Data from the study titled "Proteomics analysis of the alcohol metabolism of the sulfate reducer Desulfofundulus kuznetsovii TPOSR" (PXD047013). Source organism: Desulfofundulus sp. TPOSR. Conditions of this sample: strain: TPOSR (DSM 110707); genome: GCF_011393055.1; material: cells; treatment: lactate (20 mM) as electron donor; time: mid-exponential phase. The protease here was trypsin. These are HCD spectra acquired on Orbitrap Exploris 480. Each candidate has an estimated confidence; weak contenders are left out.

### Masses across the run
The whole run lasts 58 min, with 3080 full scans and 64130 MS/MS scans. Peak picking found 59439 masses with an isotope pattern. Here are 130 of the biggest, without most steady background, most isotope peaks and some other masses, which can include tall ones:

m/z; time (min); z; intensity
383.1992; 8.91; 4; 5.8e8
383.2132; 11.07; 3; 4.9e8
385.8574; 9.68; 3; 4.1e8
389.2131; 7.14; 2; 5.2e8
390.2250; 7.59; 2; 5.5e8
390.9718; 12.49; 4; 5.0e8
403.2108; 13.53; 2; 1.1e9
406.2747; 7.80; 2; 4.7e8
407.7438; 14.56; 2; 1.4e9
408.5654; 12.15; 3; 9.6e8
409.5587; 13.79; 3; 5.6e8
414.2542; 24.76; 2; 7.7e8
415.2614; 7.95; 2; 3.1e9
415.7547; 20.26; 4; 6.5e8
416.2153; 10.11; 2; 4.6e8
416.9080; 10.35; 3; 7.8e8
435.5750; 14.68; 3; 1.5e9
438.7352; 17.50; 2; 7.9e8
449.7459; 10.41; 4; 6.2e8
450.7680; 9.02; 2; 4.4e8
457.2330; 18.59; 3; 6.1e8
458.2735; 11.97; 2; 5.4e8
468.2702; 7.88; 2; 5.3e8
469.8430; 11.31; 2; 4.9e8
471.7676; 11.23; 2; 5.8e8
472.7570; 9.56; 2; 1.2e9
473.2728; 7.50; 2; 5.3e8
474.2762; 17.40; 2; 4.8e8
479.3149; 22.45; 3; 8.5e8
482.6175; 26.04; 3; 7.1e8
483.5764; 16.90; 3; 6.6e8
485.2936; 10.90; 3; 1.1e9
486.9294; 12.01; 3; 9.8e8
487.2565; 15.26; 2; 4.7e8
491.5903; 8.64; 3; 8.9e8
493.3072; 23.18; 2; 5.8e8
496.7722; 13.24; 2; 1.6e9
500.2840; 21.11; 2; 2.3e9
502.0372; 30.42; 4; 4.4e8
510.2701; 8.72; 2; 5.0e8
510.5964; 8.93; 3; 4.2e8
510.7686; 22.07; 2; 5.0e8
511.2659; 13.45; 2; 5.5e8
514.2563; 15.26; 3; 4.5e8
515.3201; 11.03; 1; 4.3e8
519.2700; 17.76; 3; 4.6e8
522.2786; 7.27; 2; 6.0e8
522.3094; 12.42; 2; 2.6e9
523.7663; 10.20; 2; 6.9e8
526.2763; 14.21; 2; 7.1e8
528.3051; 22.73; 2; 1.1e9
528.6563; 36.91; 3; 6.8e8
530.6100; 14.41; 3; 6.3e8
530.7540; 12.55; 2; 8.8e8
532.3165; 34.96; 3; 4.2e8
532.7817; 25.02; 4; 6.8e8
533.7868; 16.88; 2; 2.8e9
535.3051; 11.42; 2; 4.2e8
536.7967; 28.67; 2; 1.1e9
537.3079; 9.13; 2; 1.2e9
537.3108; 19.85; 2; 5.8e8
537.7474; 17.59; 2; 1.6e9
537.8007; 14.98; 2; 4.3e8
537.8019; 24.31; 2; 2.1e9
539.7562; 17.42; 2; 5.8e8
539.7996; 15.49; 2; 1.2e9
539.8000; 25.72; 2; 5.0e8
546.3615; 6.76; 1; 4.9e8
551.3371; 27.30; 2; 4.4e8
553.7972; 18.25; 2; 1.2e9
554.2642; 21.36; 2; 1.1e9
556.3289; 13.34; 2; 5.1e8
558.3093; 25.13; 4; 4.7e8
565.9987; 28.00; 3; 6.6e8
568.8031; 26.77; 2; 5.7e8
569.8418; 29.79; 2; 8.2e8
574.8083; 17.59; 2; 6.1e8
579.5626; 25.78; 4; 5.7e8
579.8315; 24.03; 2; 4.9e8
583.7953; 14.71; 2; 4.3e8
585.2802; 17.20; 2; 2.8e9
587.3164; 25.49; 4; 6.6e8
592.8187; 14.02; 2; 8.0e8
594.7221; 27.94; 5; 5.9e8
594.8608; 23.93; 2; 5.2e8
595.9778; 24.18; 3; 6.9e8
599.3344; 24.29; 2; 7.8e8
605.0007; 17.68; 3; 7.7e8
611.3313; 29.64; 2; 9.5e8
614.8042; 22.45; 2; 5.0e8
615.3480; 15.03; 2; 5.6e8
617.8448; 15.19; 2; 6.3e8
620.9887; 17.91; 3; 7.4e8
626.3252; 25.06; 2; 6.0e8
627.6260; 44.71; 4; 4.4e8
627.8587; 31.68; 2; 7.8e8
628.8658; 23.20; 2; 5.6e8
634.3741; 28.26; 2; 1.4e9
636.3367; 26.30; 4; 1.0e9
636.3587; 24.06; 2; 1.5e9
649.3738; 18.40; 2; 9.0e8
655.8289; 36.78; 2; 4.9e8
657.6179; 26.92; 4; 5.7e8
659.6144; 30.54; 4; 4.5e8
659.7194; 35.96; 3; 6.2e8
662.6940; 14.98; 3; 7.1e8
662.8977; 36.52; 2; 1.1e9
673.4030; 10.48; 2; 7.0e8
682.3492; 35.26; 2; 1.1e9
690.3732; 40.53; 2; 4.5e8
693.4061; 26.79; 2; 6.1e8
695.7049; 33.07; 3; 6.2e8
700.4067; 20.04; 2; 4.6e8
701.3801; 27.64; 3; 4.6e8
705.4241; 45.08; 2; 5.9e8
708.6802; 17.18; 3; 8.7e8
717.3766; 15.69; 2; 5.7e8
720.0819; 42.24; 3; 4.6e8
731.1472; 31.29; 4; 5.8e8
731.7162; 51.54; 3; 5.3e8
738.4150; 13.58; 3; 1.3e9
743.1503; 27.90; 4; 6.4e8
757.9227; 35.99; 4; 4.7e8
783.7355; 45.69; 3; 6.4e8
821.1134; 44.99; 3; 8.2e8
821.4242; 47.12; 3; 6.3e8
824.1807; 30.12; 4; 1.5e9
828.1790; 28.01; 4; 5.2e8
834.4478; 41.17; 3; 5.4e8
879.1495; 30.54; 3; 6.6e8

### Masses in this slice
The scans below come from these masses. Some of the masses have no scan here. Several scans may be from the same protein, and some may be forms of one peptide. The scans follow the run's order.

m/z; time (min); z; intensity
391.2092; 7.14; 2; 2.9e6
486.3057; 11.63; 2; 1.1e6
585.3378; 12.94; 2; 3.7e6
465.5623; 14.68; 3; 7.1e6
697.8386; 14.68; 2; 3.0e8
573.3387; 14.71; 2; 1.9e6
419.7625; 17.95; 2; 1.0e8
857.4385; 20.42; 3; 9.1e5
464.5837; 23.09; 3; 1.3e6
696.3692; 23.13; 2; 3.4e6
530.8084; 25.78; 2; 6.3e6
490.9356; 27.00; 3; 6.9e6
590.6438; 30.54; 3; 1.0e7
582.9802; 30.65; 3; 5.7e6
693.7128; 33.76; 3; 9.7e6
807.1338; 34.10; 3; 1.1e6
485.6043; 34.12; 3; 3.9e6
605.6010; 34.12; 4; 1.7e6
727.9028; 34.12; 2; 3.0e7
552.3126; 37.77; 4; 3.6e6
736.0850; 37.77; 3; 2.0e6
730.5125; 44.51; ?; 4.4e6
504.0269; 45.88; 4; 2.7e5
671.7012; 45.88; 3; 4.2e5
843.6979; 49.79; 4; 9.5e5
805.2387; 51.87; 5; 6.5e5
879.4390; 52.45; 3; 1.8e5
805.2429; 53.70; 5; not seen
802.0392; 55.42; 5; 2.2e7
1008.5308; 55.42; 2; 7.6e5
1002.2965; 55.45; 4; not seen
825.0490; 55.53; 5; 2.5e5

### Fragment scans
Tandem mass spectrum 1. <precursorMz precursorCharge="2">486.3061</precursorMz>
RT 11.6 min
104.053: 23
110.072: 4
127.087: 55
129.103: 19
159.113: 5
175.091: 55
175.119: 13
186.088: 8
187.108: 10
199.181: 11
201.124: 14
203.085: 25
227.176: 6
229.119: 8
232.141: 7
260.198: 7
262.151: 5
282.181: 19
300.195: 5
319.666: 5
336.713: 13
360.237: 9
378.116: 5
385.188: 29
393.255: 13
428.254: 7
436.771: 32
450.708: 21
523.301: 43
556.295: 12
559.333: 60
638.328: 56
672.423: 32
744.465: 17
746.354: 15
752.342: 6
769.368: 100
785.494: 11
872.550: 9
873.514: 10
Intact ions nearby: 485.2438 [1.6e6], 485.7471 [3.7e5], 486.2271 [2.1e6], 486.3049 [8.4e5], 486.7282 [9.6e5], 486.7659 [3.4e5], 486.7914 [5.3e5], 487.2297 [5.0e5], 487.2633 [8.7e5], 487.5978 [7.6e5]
Top hit: VSLIGKQAR
Match confidence: very high
From: Amino acid/amide ABC transporter substrate-binding protein, HAAT family (SAMN02745219_00937, A0A1M6DJ32, Desulfofundulus thermosubterraneus)
Fragment annotation: {"a2": 159.113, "y1": 175.119, "b2": 187.108, "b3-H2O": 282.181, "b3": 300.195, "y6(2+)": 336.713, "y7(2+)": 393.255, "y8-NH3(2+)": 428.254, "y8(2+)": 436.771, "y5": 559.333, "y6": 672.423, "y7": 785.494}
Looks chimeric with: AMMDYKGR (2+, m/z 486.23): b2 203.085, y2 232.141, y3 360.237, y4 523.301, y5 638.328, y6 769.368

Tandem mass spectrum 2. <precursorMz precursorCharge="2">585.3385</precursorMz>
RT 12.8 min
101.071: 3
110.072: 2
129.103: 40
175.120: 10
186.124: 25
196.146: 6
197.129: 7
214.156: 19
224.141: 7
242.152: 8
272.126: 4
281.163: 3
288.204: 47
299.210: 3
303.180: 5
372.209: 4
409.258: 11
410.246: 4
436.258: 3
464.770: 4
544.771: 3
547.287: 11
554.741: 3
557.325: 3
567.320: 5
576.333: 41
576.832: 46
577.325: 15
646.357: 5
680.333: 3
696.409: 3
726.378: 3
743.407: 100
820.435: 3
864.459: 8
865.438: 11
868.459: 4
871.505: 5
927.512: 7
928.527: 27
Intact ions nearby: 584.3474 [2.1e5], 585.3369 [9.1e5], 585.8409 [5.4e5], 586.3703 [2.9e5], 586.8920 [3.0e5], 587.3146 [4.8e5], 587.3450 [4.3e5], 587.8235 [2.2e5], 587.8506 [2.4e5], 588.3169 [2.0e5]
Top hit: QLGKPVGSDLR
Match confidence: very high
From: Heptaprenyl diphosphate synthase (SAMN02745219_03064, A0A1M6L6U7, Desulfofundulus thermosubterraneus)
Fragment annotation: {"a1": 101.071, "y1": 175.120, "int(GK)": 186.124, "int(PV)": 197.129, "a2": 214.156, "b2-H2O": 224.141, "b2": 242.152, "b3-H2O": 281.163, "y2": 288.204, "int(LGK)": 299.210, "y7(2+)": 372.209, "b4-H2O": 409.258, "b4-NH3": 410.246, "y8(2+)": 436.258, "y9(2+)": 464.770, "y5": 547.287, "p-H2O(2+)": 576.333, "p-NH3(2+)": 576.832, "y6": 646.357, "y7-NH3": 726.378, "y7": 743.407, "b9-H2O": 864.459, "y8": 871.505, "y9": 928.527}

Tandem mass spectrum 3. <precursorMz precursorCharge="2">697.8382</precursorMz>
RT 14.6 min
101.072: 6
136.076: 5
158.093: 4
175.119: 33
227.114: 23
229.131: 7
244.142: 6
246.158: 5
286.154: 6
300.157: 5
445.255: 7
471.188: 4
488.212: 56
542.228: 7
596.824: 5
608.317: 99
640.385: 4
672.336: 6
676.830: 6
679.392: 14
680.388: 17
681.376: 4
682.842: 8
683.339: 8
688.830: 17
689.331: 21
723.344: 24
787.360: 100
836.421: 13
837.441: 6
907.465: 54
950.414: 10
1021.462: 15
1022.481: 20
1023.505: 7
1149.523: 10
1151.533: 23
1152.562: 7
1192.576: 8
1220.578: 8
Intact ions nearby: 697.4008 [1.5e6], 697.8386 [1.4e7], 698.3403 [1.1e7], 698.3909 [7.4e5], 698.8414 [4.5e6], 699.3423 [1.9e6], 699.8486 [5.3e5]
Top hit: SREDAIDYAQAR
Match confidence: very high
From: Argininosuccinate synthase (argG, A0A1M6J1U4, Desulfofundulus thermosubterraneus)
Fragment annotation: {"imm(Q)": 101.072, "imm(Y)": 136.076, "y1-NH3": 158.093, "y1": 175.119, "b2-NH3": 227.114, "y2-NH3": 229.131, "b2": 244.142, "y2": 246.158, "int(RE)": 286.154, "int(DAI)": 300.157, "y4": 445.255, "b4-NH3": 471.188, "b4": 488.212, "b5-NH3": 542.228, "y5": 608.317, "b6": 672.336, "p-H2O(2+)": 688.830, "p-NH3(2+)": 689.331, "y6": 723.344, "b7": 787.360, "y7": 836.421, "y8": 907.465, "b8": 950.414, "b9": 1021.462, "y9": 1022.481, "b10": 1149.523, "y10": 1151.533}

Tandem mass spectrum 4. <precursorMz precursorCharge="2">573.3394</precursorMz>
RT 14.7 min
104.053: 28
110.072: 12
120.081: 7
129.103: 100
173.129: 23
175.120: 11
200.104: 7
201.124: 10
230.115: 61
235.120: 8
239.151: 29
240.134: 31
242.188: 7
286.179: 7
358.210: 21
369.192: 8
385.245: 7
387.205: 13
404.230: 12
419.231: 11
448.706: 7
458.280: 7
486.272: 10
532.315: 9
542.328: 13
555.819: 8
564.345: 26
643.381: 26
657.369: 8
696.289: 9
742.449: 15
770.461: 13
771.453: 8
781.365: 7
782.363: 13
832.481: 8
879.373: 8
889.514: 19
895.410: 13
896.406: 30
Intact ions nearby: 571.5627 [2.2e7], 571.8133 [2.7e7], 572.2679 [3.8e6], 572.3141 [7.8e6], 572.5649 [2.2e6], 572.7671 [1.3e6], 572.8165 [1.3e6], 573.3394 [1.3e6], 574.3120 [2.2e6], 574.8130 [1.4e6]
Top hit: QKFVTAIKPN
Match confidence: very high
From: Amino acid/amide ABC transporter substrate-binding protein, HAAT family (SAMN02745219_00937, A0A1M6DJ32, Desulfofundulus thermosubterraneus)
Fragment annotation: {"imm(F)": 120.081, "int(VT-CO)": 173.129, "int(VT)": 201.124, "y2": 230.115, "b2-H2O": 239.151, "b2-NH3": 240.134, "int(IK)": 242.188, "int(TAI)": 286.179, "y3": 358.210, "int(VTAI)": 385.245, "b3-NH3": 387.205, "b3": 404.230, "int(FVTA)": 419.231, "b4-NH3": 486.272, "y5": 542.328, "y6": 643.381, "b6-H2O": 657.369, "y7": 742.449, "b7-H2O": 770.461, "y8": 889.514}

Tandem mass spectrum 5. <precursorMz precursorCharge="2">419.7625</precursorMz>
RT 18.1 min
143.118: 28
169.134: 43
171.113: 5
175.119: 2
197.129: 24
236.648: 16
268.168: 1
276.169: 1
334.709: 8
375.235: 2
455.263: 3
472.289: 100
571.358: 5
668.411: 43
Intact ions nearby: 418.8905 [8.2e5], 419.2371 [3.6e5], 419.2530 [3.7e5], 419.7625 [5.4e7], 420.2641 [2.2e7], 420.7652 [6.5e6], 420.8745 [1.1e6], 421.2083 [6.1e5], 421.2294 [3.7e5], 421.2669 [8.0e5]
Top hit: GIPVPVTR
Match confidence: very high
From: Argininosuccinate synthase (argG, A0A1M6J1U4, Desulfofundulus thermosubterraneus)
Fragment annotation: {"a2": 143.118, "int(PV-CO)": 169.134, "b2": 171.113, "y1": 175.119, "int(PV)": 197.129, "y4(2+)": 236.648, "b3": 268.168, "y2": 276.169, "y6(2+)": 334.709, "y3": 375.235, "y4-NH3": 455.263, "y4": 472.289, "y5": 571.358, "y6": 668.411}

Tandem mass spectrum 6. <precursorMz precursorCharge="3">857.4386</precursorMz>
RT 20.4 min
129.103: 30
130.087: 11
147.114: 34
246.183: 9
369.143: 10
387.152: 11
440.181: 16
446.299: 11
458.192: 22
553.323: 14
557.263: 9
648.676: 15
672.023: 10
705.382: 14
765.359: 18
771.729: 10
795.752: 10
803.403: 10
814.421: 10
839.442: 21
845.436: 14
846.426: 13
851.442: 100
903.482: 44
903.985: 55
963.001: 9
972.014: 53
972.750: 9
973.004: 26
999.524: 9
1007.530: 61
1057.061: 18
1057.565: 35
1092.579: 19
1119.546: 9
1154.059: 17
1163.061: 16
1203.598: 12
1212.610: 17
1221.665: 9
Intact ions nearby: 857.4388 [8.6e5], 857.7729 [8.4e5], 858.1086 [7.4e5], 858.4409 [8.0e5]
Top hit: EGAEAVAHGATGKGNDQVRFELSVK
Match confidence: high
From: Argininosuccinate synthase (argG, A0A1M6J1U4, Desulfofundulus thermosubterraneus)
Fragment annotation: {"y1-H2O": 129.103, "y1-NH3": 130.087, "y1": 147.114, "y2": 246.183, "b4-H2O": 369.143, "b4": 387.152, "b5-H2O": 440.181, "y4": 446.299, "b5": 458.192, "y9(2+)": 553.323, "b6": 557.263, "y6-NH3": 705.382, "b8": 765.359, "y24(3+)": 814.421, "y15(2+)": 839.442, "p-H2O(3+)": 851.442, "y17(2+)": 903.482, "y17(2+) M+1": 903.985, "y18-H2O(2+)": 963.001, "y18(2+)": 972.014, "y19(2+)": 1007.530, "y20(2+)": 1057.061, "y20(2+) M+1": 1057.565, "y21(2+)": 1092.579, "b22(2+)": 1119.546, "b23-H2O(2+)": 1154.059, "b23(2+)": 1163.061, "b24-H2O(2+)": 1203.598, "b24(2+)": 1212.610}

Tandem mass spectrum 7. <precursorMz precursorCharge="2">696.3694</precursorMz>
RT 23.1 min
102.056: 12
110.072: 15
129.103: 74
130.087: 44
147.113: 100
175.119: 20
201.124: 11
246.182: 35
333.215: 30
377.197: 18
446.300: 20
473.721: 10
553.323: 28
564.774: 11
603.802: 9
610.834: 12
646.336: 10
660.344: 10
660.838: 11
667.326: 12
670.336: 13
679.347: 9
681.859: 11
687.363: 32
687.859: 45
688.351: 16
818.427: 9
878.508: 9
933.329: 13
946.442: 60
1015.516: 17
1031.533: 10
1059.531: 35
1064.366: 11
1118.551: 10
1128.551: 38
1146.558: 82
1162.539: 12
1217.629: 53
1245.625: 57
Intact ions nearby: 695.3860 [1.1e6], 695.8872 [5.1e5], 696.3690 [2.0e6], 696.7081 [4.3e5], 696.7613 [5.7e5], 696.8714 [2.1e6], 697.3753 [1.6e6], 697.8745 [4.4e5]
Relative to scan 6, this peptide measures about 1178.57 Da lighter. Shared peaks include that scan's y1, y2, y4 and y9(2+).
Top hit: GNDQVRFELSVK
Match confidence: very high
From: Argininosuccinate synthase (argG, A0A1M6J1U4, Desulfofundulus thermosubterraneus)
Fragment annotation: {"imm(E)": 102.056, "y1-H2O": 129.103, "y1-NH3": 130.087, "y1": 147.113, "int(LS)": 201.124, "y2": 246.182, "y3": 333.215, "y4": 446.300, "b8(2+)": 473.721, "y9(2+)": 553.323, "b10-H2O(2+)": 564.774, "y10(2+)": 610.834, "b6": 670.336, "p-H2O(2+)": 687.363, "p-NH3(2+)": 687.859, "y7": 878.508, "b8": 946.442, "a9": 1031.533, "b9": 1059.531, "b10-H2O": 1128.551, "b10": 1146.558, "a11": 1217.629, "b11": 1245.625}

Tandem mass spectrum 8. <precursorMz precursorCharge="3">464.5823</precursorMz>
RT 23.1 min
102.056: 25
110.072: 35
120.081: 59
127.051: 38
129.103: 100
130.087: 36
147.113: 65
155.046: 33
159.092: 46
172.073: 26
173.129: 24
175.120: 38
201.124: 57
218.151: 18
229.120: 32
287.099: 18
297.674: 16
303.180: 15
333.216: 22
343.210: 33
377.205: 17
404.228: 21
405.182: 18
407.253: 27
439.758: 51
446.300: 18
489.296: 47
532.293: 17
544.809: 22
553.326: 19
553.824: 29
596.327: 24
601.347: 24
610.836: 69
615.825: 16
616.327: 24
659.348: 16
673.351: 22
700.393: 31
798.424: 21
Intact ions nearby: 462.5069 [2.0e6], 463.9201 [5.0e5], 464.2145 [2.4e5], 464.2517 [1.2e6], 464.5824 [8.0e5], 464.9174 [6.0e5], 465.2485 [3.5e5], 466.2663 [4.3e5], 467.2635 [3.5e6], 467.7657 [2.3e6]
The same neutral mass as scan 7, at another charge and at about the same time. The peaks in common include scan 7's y1, y3, y4, y9(2+) and y10(2+).
Top hit: GNDQVRFELSVK
Match confidence: very high
From: Argininosuccinate synthase (argG, A0A1M6J1U4, Desulfofundulus thermosubterraneus)
Fragment annotation: {"imm(E)": 102.056, "imm(F)": 120.081, "y1-H2O": 129.103, "y1-NH3": 130.087, "y1": 147.113, "b2-NH3": 155.046, "b2": 172.073, "b3": 287.099, "y3": 333.216, "y7(2+)": 439.758, "y4": 446.300, "y8(2+)": 489.296, "int(VRFE)": 532.293, "y9-NH3(2+)": 544.809, "y9(2+)": 553.326, "y10(2+)": 610.836, "y11-NH3(2+)": 659.348}

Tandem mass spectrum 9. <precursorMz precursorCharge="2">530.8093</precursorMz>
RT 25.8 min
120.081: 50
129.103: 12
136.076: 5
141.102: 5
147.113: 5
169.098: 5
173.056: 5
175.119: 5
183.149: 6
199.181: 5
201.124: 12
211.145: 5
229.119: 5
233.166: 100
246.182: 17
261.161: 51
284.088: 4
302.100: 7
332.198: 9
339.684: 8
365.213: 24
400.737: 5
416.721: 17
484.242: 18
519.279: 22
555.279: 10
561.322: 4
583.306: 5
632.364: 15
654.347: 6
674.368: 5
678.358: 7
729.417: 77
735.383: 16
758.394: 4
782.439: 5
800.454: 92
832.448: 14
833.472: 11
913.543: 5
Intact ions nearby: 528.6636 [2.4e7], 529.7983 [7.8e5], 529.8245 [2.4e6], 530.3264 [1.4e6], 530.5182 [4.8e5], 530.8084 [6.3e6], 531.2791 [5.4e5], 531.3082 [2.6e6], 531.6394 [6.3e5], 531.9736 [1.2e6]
Top hit: FIAPLTGDVK
Match confidence: very high
From: Amino acid/amide ABC transporter substrate-binding protein, HAAT family (SAMN02745219_00937, A0A1M6DJ32, Desulfofundulus thermosubterraneus)
Fragment annotation: {"imm(F)": 120.081, "y1-H2O": 129.103, "int(AP-CO)": 141.102, "y1": 147.113, "int(AP)": 169.098, "int(GD)": 173.056, "int(PL-CO)": 183.149, "int(PL)": 211.145, "a2": 233.166, "y2": 246.182, "b2": 261.161, "b3": 332.198, "y7(2+)": 365.213, "int(PLTGD)": 484.242, "y5": 519.279, "y6": 632.364, "y7": 729.417, "y8-H2O": 782.439, "y8": 800.454, "y9": 913.543}

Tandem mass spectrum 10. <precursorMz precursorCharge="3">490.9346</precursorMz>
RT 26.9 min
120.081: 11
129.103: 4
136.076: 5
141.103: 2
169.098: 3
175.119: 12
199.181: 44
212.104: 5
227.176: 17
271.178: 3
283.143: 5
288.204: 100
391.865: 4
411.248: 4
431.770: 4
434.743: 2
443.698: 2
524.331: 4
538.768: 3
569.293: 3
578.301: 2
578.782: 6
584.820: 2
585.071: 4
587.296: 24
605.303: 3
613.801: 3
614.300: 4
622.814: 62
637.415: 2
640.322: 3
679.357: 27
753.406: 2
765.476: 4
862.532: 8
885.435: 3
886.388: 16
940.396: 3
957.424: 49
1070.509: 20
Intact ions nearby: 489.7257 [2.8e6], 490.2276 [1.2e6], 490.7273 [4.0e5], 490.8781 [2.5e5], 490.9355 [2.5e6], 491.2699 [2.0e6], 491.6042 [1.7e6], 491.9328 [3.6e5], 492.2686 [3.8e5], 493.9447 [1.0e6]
Top hit: IIAPWREW[Oxidation]DIR
Match confidence: moderate
Not ruled out: IIAPW[Oxidation]REWDIR (very low)
The doubt is over which residue is modified.
From: Argininosuccinate synthase (argG, A0A1M6J1U4, Desulfofundulus thermosubterraneus) (or a close relative), if the peptide is right
Fragment annotation under the best match: {"int(AP-CO)": 141.103, "int(AP)": 169.098, "y1": 175.119, "a2": 199.181, "b2": 227.176, "y2-NH3": 271.178, "y2": 288.204, "y8(3+)": 391.865, "y7(2+)": 538.768, "y8-NH3(2+)": 578.782, "y8(2+)": 587.296, "y4": 605.303, "y9-NH3(2+)": 614.300, "y9(2+)": 622.814, "y10(2+)": 679.357, "int(PWREW[Oxidation]D)": 886.388}

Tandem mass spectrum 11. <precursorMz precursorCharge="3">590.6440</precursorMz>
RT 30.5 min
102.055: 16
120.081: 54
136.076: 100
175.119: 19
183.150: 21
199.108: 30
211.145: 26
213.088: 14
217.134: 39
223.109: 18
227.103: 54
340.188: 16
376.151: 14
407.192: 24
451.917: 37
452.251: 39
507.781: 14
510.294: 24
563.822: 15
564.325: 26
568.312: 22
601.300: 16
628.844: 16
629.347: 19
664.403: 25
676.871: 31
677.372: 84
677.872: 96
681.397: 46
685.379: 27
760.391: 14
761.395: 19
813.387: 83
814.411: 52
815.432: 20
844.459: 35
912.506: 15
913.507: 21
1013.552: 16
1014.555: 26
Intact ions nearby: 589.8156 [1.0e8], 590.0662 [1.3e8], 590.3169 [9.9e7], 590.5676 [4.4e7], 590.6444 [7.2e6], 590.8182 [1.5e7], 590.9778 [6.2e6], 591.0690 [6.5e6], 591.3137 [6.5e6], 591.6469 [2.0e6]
Top hit: KNPDILYLPDYYQK
Match confidence: high
From: Amino acid/amide ABC transporter substrate-binding protein, HAAT family (SAMN02745219_00937, A0A1M6DJ32, Desulfofundulus thermosubterraneus)
Fragment annotation: {"imm(Y)": 136.076, "int(PDY)": 376.151, "y6(2+)": 407.192, "b5": 568.312, "y4": 601.300, "b6": 681.397, "y6": 813.387, "b7": 844.459}

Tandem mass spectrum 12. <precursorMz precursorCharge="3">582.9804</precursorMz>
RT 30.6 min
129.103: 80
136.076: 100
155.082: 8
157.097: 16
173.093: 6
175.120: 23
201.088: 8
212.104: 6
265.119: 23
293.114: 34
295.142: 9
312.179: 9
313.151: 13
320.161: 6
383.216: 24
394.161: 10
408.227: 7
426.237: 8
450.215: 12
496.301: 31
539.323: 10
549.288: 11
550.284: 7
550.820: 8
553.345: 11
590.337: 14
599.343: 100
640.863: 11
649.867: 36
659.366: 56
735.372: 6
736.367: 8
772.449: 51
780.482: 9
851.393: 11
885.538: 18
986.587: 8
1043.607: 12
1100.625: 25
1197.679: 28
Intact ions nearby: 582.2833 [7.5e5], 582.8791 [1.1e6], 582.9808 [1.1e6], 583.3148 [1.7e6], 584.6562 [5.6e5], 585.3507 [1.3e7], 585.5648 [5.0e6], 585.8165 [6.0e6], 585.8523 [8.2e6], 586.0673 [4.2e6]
Top hit: GVYETPGGTILYLAHR
Match confidence: very high
From: Argininosuccinate synthase (argG, A0A1M6J1U4, Desulfofundulus thermosubterraneus)
Fragment annotation: {"a2": 129.103, "imm(Y)": 136.076, "int(PG)": 155.082, "b2": 157.097, "y1": 175.120, "int(PGG)": 212.104, "int(YE-CO)": 265.119, "int(YE)": 293.114, "y2": 312.179, "int(TPGG)": 313.151, "b3": 320.161, "y3": 383.216, "int(YET)": 394.161, "int(PGGTI)": 426.237, "y4": 496.301, "int(PGGTIL)": 539.323, "y10(2+)": 550.820, "y11-H2O(2+)": 590.337, "y11(2+)": 599.343, "y12-H2O(2+)": 640.863, "y12(2+)": 649.867, "y5": 659.366, "y6": 772.449, "y7": 885.538, "y8": 986.587, "y9": 1043.607, "y10": 1100.625, "y11": 1197.679}

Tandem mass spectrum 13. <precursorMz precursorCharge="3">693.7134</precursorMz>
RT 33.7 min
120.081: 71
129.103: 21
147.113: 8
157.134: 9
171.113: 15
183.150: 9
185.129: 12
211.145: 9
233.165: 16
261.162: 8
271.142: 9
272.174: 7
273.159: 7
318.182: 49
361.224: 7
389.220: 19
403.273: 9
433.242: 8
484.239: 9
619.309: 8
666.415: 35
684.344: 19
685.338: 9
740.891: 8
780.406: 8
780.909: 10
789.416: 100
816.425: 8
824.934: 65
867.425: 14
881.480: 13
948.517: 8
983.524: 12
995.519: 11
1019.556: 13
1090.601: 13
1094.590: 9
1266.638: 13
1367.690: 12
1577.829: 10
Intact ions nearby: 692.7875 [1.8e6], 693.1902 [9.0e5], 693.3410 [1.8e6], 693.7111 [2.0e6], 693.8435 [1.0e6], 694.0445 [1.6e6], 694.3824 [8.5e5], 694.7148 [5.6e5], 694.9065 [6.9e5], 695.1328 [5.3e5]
Top hit: IGFIAPLTGDVKTFGESAQK
Match confidence: very high
From: Amino acid/amide ABC transporter substrate-binding protein, HAAT family (SAMN02745219_00937, A0A1M6DJ32, Desulfofundulus thermosubterraneus)
Fragment annotation: {"imm(F)": 120.081, "y1-H2O": 129.103, "y1": 147.113, "int(IA-CO)": 157.134, "b2": 171.113, "int(PL-CO)": 183.150, "int(IA)": 185.129, "int(PL)": 211.145, "int(FI-CO)": 233.165, "int(FI)": 261.162, "b3": 318.182, "int(GFIA)": 389.220, "y4": 433.242, "int(PLTGD)": 484.239, "y6": 619.309, "y13(2+)": 684.344, "y14(2+)": 740.891, "y15-H2O(2+)": 780.406, "y15-NH3(2+)": 780.909, "y15(2+)": 789.416, "y16-NH3(2+)": 816.425, "y16(2+)": 824.934, "y8": 867.425, "y17(2+)": 881.480, "y19(2+)": 983.524, "y9": 995.519, "y10": 1094.590, "y12": 1266.638, "y13": 1367.690, "y15": 1577.829}

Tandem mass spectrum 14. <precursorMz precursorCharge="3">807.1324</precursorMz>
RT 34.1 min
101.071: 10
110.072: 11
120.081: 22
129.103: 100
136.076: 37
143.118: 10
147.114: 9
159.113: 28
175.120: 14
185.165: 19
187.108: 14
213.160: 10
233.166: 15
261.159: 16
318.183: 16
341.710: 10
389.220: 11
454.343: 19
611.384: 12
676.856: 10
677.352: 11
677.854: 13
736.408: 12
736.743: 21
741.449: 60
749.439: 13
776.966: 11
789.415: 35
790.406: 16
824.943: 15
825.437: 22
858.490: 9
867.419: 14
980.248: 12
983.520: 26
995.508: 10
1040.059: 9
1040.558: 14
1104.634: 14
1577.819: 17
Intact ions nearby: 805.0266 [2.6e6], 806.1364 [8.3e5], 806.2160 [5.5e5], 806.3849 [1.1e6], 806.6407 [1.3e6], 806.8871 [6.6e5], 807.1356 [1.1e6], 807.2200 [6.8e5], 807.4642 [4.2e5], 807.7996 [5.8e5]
Against scan 13, the neutral mass is about 340.26 Da heavier. Shared peaks include that scan's y1, y8, y9, y15, y15(2+), y16(2+) and y19(2+).
Top hit: VIKIGFIAPLTGDVKTFGESAQK
Match confidence: high
From: Amino acid/amide ABC transporter substrate-binding protein, HAAT family (SAMN02745219_00937, A0A1M6DJ32, Desulfofundulus thermosubterraneus)
Fragment annotation: {"imm(Q)": 101.071, "imm(F)": 120.081, "y1-H2O": 129.103, "y1": 147.114, "a2": 185.165, "b2": 213.160, "int(IGF)": 318.183, "int(GFIA)": 389.220, "b4": 454.343, "y21(3+)": 736.408, "y21(3+) M+1": 736.743, "b15(2+)": 776.966, "y15(2+)": 789.415, "y16(2+)": 824.943, "y8": 867.419, "y19(2+)": 983.520, "y9": 995.508, "y20(2+)": 1040.059, "y20(2+) M+1": 1040.558, "y15": 1577.819}

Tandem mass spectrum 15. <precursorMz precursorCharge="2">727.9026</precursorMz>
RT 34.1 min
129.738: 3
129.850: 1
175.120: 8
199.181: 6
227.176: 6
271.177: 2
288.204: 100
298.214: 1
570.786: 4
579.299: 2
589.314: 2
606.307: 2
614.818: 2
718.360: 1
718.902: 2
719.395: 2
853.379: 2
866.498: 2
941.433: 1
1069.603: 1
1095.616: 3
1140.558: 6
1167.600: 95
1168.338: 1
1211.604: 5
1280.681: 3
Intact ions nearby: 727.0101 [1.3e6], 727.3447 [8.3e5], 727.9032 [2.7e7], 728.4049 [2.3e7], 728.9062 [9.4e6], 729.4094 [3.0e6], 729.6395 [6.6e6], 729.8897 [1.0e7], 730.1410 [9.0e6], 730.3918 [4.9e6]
Top hit: IIAPWREWDIR
Match confidence: very high
From: Argininosuccinate synthase (argG, A0A1M6J1U4, Desulfofundulus thermosubterraneus) (or a close relative)
Fragment annotation: {"y1": 175.120, "a2": 199.181, "b2": 227.176, "y2-NH3": 271.177, "y2": 288.204, "b3": 298.214, "y8-NH3(2+)": 570.786, "y8(2+)": 579.299, "y4": 589.314, "y9-NH3(2+)": 606.307, "y9(2+)": 614.818, "y5": 718.360, "p-H2O(2+)": 718.902, "p-NH3(2+)": 719.395, "b7": 866.498, "y8-NH3": 1140.558, "b9": 1167.600, "y9-NH3": 1211.604, "b10": 1280.681}

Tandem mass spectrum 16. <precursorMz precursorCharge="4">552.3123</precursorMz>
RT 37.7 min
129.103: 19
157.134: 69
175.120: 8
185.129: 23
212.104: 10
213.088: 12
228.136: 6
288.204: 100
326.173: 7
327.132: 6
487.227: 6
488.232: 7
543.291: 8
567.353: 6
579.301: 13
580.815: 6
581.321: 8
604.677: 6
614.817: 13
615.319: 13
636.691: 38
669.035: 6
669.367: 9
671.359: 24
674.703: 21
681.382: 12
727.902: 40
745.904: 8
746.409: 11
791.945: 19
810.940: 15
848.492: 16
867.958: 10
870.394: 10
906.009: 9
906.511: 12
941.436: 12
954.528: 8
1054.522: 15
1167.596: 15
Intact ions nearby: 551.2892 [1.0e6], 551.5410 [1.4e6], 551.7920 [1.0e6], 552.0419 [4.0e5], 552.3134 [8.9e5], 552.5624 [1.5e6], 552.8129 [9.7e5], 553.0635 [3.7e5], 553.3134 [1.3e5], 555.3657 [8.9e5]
Relative to scan 15, the neutral mass is about 751.43 Da heavier. The peaks in common include scan 15's y1, y2, y8(2+) and y9(2+).
Top hit: ALNPDLKIIAPWREWDIR
Match confidence: very high
From: Argininosuccinate synthase (argG, A0A1M6J1U4, Desulfofundulus thermosubterraneus) (or a close relative)
Fragment annotation: {"a2": 157.134, "y1": 175.120, "b2": 185.129, "int(NP)": 212.104, "int(PD)": 213.088, "int(LN)": 228.136, "y2": 288.204, "int(PDL)": 326.173, "int(NPD)": 327.132, "int(PDLKI)": 567.353, "y8(2+)": 579.301, "y9(2+)": 614.817, "y9(2+) M+1": 615.319, "y15(3+)": 636.691, "y10(2+)": 671.359, "y16(3+)": 674.703, "y11(2+)": 727.902, "y12(2+)": 791.945, "y13(2+)": 848.492, "int(PWREWD)": 870.394, "y14(2+)": 906.009, "y14(2+) M+1": 906.511, "y15(2+)": 954.528}

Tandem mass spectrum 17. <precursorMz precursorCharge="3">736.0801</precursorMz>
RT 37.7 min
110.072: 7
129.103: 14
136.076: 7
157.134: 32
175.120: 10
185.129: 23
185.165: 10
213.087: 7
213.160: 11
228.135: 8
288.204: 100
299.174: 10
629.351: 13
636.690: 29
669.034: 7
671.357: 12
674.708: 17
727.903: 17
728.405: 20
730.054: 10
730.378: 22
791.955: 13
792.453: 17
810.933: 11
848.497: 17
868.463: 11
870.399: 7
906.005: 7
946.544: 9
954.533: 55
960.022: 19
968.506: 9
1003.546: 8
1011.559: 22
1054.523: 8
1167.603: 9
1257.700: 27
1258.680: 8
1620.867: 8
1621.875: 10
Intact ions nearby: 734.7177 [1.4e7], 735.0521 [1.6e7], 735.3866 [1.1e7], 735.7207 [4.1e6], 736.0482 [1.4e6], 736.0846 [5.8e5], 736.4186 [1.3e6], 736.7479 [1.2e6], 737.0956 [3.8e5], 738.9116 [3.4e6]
The same neutral mass as scan 16, in a different charge state and at about the same time. Recurring here: that scan's y10(2+), y11(2+), y12(2+), y13(2+), y14(2+), y15(2+), y15(3+) and y16(3+).
Top hit: ALNPDLKIIAPWREWDIR
Match confidence: very high
From: Argininosuccinate synthase (argG, A0A1M6J1U4, Desulfofundulus thermosubterraneus) (or a close relative)
Fragment annotation: {"a2": 157.134, "y1": 175.120, "b2": 185.129, "int(PD)": 213.087, "int(LN)": 228.135, "y2": 288.204, "b3": 299.174, "y15(3+)": 636.690, "y10(2+)": 671.357, "y16(3+)": 674.708, "y11(2+)": 727.903, "y11(2+) M+1": 728.405, "y12(2+)": 791.955, "y12(2+) M+1": 792.453, "y13(2+)": 848.497, "int(PWREWD)": 870.399, "y14(2+)": 906.005, "y15(2+)": 954.533, "b16(2+)": 960.022, "y16(2+)": 1011.559}

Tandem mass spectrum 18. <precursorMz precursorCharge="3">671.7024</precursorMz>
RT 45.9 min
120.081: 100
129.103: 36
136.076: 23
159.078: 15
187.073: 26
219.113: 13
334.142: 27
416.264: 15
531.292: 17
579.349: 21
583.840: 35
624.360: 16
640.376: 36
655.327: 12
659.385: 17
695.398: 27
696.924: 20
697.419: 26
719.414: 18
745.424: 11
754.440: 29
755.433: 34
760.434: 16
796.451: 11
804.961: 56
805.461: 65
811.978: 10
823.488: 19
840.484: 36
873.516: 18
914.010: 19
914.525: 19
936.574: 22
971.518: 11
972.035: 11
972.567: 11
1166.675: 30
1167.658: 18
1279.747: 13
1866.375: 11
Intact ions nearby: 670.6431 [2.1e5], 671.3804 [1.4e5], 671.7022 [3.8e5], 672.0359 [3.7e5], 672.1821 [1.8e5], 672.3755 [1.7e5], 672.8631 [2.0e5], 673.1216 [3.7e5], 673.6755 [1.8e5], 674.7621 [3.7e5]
Top hit: ADFATDLITEIKAHALGAR
Match confidence: very high
From: CoA-substrate-specific enzyme activase, putative (SAMN02745219_03263, A0A1M6LXD2, Desulfofundulus thermosubterraneus)
Fragment annotation: {"imm(F)": 120.081, "a2": 159.078, "b2": 187.073, "int(FA)": 219.113, "b3": 334.142, "y4": 416.264, "y11(2+)": 583.840, "y6": 624.360, "y12(2+)": 640.376, "y7": 695.398, "y13(2+)": 696.924, "y13(2+) M+1": 697.419, "y14-H2O(2+)": 745.424, "y14(2+)": 754.440, "y15-NH3(2+)": 796.451, "y15(2+)": 804.961, "y15(2+) M+1": 805.461, "y8": 823.488, "y16(2+)": 840.484, "y17(2+)": 914.010, "y9": 936.574, "y18(2+)": 971.518, "y11": 1166.675, "y12": 1279.747}

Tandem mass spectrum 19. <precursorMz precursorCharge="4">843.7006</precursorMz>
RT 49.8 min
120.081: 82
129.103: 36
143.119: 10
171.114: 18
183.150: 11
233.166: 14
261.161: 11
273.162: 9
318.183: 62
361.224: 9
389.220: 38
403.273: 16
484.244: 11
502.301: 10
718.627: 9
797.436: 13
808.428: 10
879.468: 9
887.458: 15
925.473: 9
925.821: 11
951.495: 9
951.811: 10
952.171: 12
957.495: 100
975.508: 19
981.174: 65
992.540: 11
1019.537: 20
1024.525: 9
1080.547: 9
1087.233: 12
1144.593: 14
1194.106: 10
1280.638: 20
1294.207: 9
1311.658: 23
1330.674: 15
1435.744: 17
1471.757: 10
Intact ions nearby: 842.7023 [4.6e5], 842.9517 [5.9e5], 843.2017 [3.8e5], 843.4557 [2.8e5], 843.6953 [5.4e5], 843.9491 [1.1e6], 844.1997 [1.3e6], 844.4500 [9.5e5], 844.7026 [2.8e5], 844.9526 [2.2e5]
Compared with scan 13, the neutral mass is about 1292.65 Da heavier. The peaks in common include scan 13's b2 and b3. Moved by the same mass, divided by the ion's charge: that scan's y13(2+) to 1330.674 (y25(2+) here), y15(2+) to 1435.744 (y27(2+) here).
Top hit: IGFIAPLTGDVKTFGESAQKGFDLALEQAGYK
Match confidence: high
From: Amino acid/amide ABC transporter substrate-binding protein, HAAT family (SAMN02745219_00937, A0A1M6DJ32, Desulfofundulus thermosubterraneus)
Fragment annotation: {"imm(F)": 120.081, "y1-H2O": 129.103, "a2": 143.119, "b2": 171.114, "int(FI-CO)": 233.166, "int(FI)": 261.161, "b3": 318.183, "int(GFIA)": 389.220, "int(PLTGD)": 484.244, "b5": 502.301, "y7": 808.428, "y8": 879.468, "y25(3+)": 887.458, "y27(3+)": 957.495, "y9-NH3": 975.508, "y28(3+)": 981.174, "y9": 992.540, "y20(2+)": 1080.547, "y21(2+)": 1144.593, "y22(2+)": 1194.106, "y12": 1311.658, "y25(2+)": 1330.674, "y27(2+)": 1435.744}

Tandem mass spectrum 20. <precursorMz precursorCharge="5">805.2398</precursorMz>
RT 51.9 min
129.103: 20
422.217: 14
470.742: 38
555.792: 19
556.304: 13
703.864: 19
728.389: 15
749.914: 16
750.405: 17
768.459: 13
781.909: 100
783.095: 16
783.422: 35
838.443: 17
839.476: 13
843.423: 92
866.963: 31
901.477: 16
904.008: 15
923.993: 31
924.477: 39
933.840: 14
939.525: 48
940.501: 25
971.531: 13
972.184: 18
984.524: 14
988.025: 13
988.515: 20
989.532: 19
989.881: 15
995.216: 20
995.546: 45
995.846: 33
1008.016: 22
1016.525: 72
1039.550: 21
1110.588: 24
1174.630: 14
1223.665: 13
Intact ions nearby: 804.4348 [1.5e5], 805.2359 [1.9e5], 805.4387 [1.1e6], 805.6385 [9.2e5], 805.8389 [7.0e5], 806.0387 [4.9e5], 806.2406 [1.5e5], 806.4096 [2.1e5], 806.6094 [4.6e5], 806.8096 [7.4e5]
Top hit: KVNGESLDPVALVEKLNALGGANGIGVVDM[Oxidation]VENRLVGMK
Match confidence: moderate
Not ruled out: KVNGESLDPVALVEKLNALGGANGIGVVDMVENRLVGM[Oxidation]K (very low)
The doubt is over which residue is modified.
From: Argininosuccinate synthase (argG, A0A1M6J1U4, Desulfofundulus thermosubterraneus)
Fragment annotation under the best match: {"y1-H2O": 129.103, "b8(2+)": 422.217, "b9(2+)": 470.742, "b11(2+)": 555.792, "y12(2+)": 703.864, "b7": 728.389, "y14-CH4SO(2+)": 749.914, "y14(2+)": 781.909, "b24(3+)": 783.095, "y15(2+)": 838.443, "b8": 843.423, "y16(2+)": 866.963, "b17(2+)": 904.008, "y17(2+)": 923.993, "y27(3+)": 933.840, "b18(2+)": 939.525, "y28(3+)": 971.531, "y20-CH4SO(2+)": 984.524, "y19(2+)": 988.025, "y29(3+)": 995.216, "y29(3+) M+1": 995.546, "y20-NH3(2+)": 1008.016, "y20(2+)": 1016.525, "b10": 1039.550, "b11": 1110.588, "y10-H2O": 1174.630, "b12": 1223.665}

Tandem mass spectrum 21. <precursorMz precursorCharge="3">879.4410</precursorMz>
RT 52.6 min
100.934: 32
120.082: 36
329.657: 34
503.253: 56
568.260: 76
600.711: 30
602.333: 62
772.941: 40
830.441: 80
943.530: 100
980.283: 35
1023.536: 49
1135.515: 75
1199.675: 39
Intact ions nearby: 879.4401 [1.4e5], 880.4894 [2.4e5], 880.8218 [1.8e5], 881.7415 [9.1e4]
Top hit: YGHNIGM[Oxidation]AFQITDDILDLVAEQR via the M+1 peak
Match confidence: low
Not ruled out: YGH[Oxidation]NIGMAFQITDDILDLVAEQR via the M+1 peak (very low)
The doubt is over which residue is modified.
From: Heptaprenyl diphosphate synthase (SAMN02745219_03064, A0A1M6L6U7, Desulfofundulus thermosubterraneus), if the peptide is right
Fragment annotation under the best match: {"imm(F)": 120.082, "b10(2+)": 568.260, "y5": 602.333, "y7": 830.441, "y8": 943.530, "b10": 1135.515}

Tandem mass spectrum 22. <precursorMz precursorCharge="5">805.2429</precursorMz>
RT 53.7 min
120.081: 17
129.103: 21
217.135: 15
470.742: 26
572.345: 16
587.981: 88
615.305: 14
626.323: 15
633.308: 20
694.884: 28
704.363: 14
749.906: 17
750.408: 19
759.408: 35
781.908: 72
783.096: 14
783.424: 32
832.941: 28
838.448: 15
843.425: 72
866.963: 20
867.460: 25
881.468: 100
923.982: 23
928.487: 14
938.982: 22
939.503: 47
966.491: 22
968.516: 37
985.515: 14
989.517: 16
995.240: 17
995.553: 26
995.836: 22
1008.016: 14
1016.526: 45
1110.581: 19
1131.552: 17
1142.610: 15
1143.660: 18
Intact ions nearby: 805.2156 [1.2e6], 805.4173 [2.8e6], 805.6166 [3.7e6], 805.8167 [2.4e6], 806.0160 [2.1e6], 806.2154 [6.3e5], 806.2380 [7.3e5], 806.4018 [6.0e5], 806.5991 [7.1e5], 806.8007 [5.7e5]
Top hit: KVNGESLDPVALVEKLNALGGANGIGVVDM[Oxidation]VENRLVGMK
Match confidence: moderate
Not ruled out: KVNGESLDPVALVEKLNALGGANGIGVVDMVENRLVGM[Oxidation]K (very low)
The doubt is over which residue is modified.
From: Argininosuccinate synthase (argG, A0A1M6J1U4, Desulfofundulus thermosubterraneus)
Fragment annotation under the best match: {"y1-H2O": 129.103, "b9(2+)": 470.742, "b6": 615.305, "y14-CH4SO(2+)": 749.906, "y14-CH4SO(2+) M+1": 750.408, "y14(2+)": 781.908, "b24(3+)": 783.096, "b24(3+) M+1": 783.424, "y15(2+)": 838.448, "b8": 843.425, "y16(2+)": 866.963, "y16(2+) M+1": 867.460, "y17(2+)": 923.982, "y20-NH3(2+)": 1008.016, "y20(2+)": 1016.526, "b11": 1110.581}

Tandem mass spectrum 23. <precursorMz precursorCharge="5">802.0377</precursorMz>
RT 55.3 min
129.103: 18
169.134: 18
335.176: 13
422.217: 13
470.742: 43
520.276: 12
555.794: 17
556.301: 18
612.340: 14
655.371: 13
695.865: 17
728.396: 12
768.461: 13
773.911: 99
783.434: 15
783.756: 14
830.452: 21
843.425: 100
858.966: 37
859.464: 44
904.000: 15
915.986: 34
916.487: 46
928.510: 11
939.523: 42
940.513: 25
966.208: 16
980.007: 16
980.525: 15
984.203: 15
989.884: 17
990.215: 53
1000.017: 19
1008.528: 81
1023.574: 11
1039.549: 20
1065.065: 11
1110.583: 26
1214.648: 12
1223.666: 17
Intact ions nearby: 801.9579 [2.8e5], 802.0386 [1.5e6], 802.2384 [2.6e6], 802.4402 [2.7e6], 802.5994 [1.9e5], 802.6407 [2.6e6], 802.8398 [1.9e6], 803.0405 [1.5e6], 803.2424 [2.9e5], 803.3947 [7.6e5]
Top hit: KVNGESLDPVALVEKLNALGGANGIGVVDMVENRLVGMK
Match confidence: high
From: Argininosuccinate synthase (argG, A0A1M6J1U4, Desulfofundulus thermosubterraneus)
Fragment annotation: {"y1-H2O": 129.103, "y3": 335.176, "b8(2+)": 422.217, "b9(2+)": 470.742, "b10(2+)": 520.276, "b11(2+)": 555.794, "b11(2+) M+1": 556.301, "b12(2+)": 612.340, "y12(2+)": 695.865, "b7": 728.396, "y14(2+)": 773.911, "y15(2+)": 830.452, "b8": 843.425, "y16(2+)": 858.966, "y16(2+) M+1": 859.464, "b17(2+)": 904.000, "y17(2+)": 915.986, "y17(2+) M+1": 916.487, "y27(3+)": 928.510, "b18(2+)": 939.523, "y28(3+)": 966.208, "y19(2+)": 980.007, "y29(3+)": 989.884, "y29(3+) M+1": 990.215, "y20-NH3(2+)": 1000.017, "y20(2+)": 1008.528, "b10": 1039.549, "y21(2+)": 1065.065, "b11": 1110.583, "b12": 1223.666}

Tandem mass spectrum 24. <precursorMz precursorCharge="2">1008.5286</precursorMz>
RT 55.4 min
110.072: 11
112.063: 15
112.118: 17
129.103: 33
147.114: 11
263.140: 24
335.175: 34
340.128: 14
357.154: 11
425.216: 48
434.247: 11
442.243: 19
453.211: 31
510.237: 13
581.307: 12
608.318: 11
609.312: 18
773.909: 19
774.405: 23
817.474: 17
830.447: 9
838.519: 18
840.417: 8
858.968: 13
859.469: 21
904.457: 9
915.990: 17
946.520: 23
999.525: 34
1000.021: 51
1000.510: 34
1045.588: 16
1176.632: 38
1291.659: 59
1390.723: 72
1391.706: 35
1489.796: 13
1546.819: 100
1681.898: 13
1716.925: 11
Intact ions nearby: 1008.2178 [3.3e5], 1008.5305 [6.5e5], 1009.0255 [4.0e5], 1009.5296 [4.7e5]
Against scan 23, this peptide measures about 1990.11 Da lighter. The two peak together, so the shorter may have broken off the longer in the ion source. The peaks in common include scan 23's y3, y14(2+), y15(2+), y16(2+) and y17(2+).
Top hit: GGANGIGVVDMVENRLVGMK
Match confidence: very high
From: Argininosuccinate synthase (argG, A0A1M6J1U4, Desulfofundulus thermosubterraneus)
Fragment annotation: {"y1-H2O": 129.103, "y1": 147.114, "y3": 335.175, "b5-NH3": 340.128, "b5": 357.154, "y4": 434.247, "b6-NH3": 453.211, "b7-NH3": 510.237, "b8-H2O": 608.318, "y14(2+)": 773.909, "y14(2+) M+1": 774.405, "y7": 817.474, "y15(2+)": 830.447, "b10": 840.417, "y16(2+)": 858.968, "y16(2+) M+1": 859.469, "y17(2+)": 915.990, "y8": 946.520, "p-H2O(2+)": 999.525, "p-NH3(2+)": 1000.021, "y9": 1045.588, "y10": 1176.632, "y11": 1291.659, "y12": 1390.723, "y13": 1489.796, "y14": 1546.819, "b17": 1681.898, "y16": 1716.925}

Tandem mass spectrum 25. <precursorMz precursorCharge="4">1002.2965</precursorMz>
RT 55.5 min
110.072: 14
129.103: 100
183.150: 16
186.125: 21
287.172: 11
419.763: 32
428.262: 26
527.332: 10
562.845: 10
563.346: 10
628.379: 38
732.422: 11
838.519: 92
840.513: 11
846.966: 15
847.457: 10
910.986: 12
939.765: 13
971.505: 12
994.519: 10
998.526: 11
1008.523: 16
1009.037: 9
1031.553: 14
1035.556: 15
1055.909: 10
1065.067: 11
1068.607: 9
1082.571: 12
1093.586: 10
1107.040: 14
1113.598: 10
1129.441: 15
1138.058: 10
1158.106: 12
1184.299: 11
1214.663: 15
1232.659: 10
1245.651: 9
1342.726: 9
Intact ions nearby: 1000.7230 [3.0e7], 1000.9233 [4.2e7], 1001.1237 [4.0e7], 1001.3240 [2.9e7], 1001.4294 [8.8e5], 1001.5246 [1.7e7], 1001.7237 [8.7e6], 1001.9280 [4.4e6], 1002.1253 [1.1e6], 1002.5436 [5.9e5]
Top hit: KVNGESLDPVALVEKLNALGGANGIGVVDMVENRLVGMK
Match confidence: low
From: Argininosuccinate synthase (argG, A0A1M6J1U4, Desulfofundulus thermosubterraneus), if the peptide is right
Fragment annotation: {"y1-H2O": 129.103, "b16(2+)": 846.966, "y19-NH3(2+)": 971.505, "y20(2+)": 1008.523, "y21(2+)": 1065.067, "y32(3+)": 1093.586, "y26(2+)": 1342.726}

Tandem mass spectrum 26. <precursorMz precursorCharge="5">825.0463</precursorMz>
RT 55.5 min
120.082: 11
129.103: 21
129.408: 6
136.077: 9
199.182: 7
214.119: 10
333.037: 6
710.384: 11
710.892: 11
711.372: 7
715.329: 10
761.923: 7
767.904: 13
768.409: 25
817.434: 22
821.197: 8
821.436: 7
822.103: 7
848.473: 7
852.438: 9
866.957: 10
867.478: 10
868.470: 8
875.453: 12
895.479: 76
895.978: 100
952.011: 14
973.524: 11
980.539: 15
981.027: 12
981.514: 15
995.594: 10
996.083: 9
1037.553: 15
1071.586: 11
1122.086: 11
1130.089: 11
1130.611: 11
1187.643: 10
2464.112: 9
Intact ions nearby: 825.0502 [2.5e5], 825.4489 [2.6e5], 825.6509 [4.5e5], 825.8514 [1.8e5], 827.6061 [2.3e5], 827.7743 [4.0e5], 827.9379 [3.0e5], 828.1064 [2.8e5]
Top hit: VNGESLDPVALVEKLNALGGANGIGVVDMVENRLVGMKSR
Match confidence: high
From: Argininosuccinate synthase (argG, A0A1M6J1U4, Desulfofundulus thermosubterraneus)
Fragment annotation: {"b2": 214.119, "y12(2+)": 710.384, "y12(2+) M+1": 710.892, "b7": 715.329, "y13(2+)": 767.904, "y14(2+)": 817.434, "p-H2O(5+)": 821.436, "y15(2+)": 866.957, "y16(2+)": 895.479, "y16(2+) M+1": 895.978, "y17(2+)": 952.011, "y18(2+)": 980.539, "y19(2+)": 1037.553, "y22(2+)": 1130.089}

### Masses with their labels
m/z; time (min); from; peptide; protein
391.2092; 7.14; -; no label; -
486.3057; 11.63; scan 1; VSLIGKQAR; Amino acid/amide ABC transporter substrate-binding protein, HAAT family (A0A1M6DJ32)
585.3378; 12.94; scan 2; QLGKPVGSDLR; Heptaprenyl diphosphate synthase (A0A1M6L6U7)
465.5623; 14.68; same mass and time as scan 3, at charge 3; SREDAIDYAQAR; argG
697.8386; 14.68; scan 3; SREDAIDYAQAR; argG
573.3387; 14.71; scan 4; QKFVTAIKPN; Amino acid/amide ABC transporter substrate-binding protein, HAAT family (A0A1M6DJ32)
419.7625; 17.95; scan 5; GIPVPVTR; argG
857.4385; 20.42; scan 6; EGAEAVAHGATGKGNDQVRFELSVK; argG
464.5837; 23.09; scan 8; GNDQVRFELSVK; argG
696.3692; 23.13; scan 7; GNDQVRFELSVK; argG
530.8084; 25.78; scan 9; FIAPLTGDVK; Amino acid/amide ABC transporter substrate-binding protein, HAAT family (A0A1M6DJ32)
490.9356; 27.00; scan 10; IIAPWREW[Oxidation]DIR (uncertain); argG (or a close relative), if the peptide is right
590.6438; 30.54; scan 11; KNPDILYLPDYYQK; Amino acid/amide ABC transporter substrate-binding protein, HAAT family (A0A1M6DJ32)
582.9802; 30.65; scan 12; GVYETPGGTILYLAHR; argG
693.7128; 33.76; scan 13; IGFIAPLTGDVKTFGESAQK; Amino acid/amide ABC transporter substrate-binding protein, HAAT family (A0A1M6DJ32)
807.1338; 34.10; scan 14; VIKIGFIAPLTGDVKTFGESAQK; Amino acid/amide ABC transporter substrate-binding protein, HAAT family (A0A1M6DJ32)
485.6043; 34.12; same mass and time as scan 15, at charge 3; IIAPWREWDIR; argG (or a close relative)
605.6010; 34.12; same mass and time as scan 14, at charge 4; VIKIGFIAPLTGDVKTFGESAQK; Amino acid/amide ABC transporter substrate-binding protein, HAAT family (A0A1M6DJ32)
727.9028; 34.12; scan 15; IIAPWREWDIR; argG (or a close relative)
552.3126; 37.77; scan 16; ALNPDLKIIAPWREWDIR; argG (or a close relative)
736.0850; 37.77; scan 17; ALNPDLKIIAPWREWDIR; argG (or a close relative)
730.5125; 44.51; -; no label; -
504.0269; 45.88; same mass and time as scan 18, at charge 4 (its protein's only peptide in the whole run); ADFATDLITEIKAHALGAR; CoA-substrate-specific enzyme activase, putative (A0A1M6LXD2) (rests on one peptide)
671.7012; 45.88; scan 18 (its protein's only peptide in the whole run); ADFATDLITEIKAHALGAR; CoA-substrate-specific enzyme activase, putative (A0A1M6LXD2) (rests on one peptide)
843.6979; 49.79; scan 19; IGFIAPLTGDVKTFGESAQKGFDLALEQAGYK; Amino acid/amide ABC transporter substrate-binding protein, HAAT family (A0A1M6DJ32)
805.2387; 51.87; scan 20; KVNGESLDPVALVEKLNALGGANGIGVVDM[Oxidation]VENRLVGMK (site uncertain); argG
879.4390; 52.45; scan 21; YGHNIGM[Oxidation]AFQITDDILDLVAEQR via the M+1 peak (uncertain); Heptaprenyl diphosphate synthase (A0A1M6L6U7), if the peptide is right
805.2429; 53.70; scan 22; KVNGESLDPVALVEKLNALGGANGIGVVDM[Oxidation]VENRLVGMK (site uncertain); argG
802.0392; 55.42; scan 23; KVNGESLDPVALVEKLNALGGANGIGVVDMVENRLVGMK; argG
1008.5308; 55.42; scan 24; GGANGIGVVDMVENRLVGMK; argG
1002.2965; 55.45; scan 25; KVNGESLDPVALVEKLNALGGANGIGVVDMVENRLVGMK (uncertain); argG, if the peptide is right
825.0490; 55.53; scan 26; VNGESLDPVALVEKLNALGGANGIGVVDMVENRLVGMKSR; argG

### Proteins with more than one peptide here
- Scans 1, 4, 9, 11, 13, 14 and 19: 7 peptides of Amino acid/amide ABC transporter substrate-binding protein, HAAT family (SAMN02745219_00937, A0A1M6DJ32, Desulfofundulus thermosubterraneus). These scans cover residues 39-73, 232-254 and 380-389 of its 389 residues.
- Scans 3, 5, 6, 7, 8, 12, 15, 16, 17, 20, 22, 23, 24 and 26: 10 peptides of Argininosuccinate synthase (argG, A0A1M6J1U4, Desulfofundulus thermosubterraneus). These scans cover residues 107-169 and 228-284 of its 403 residues. 2 of the peptides could also come from a close relative. Scans 10 and 25 may belong here too.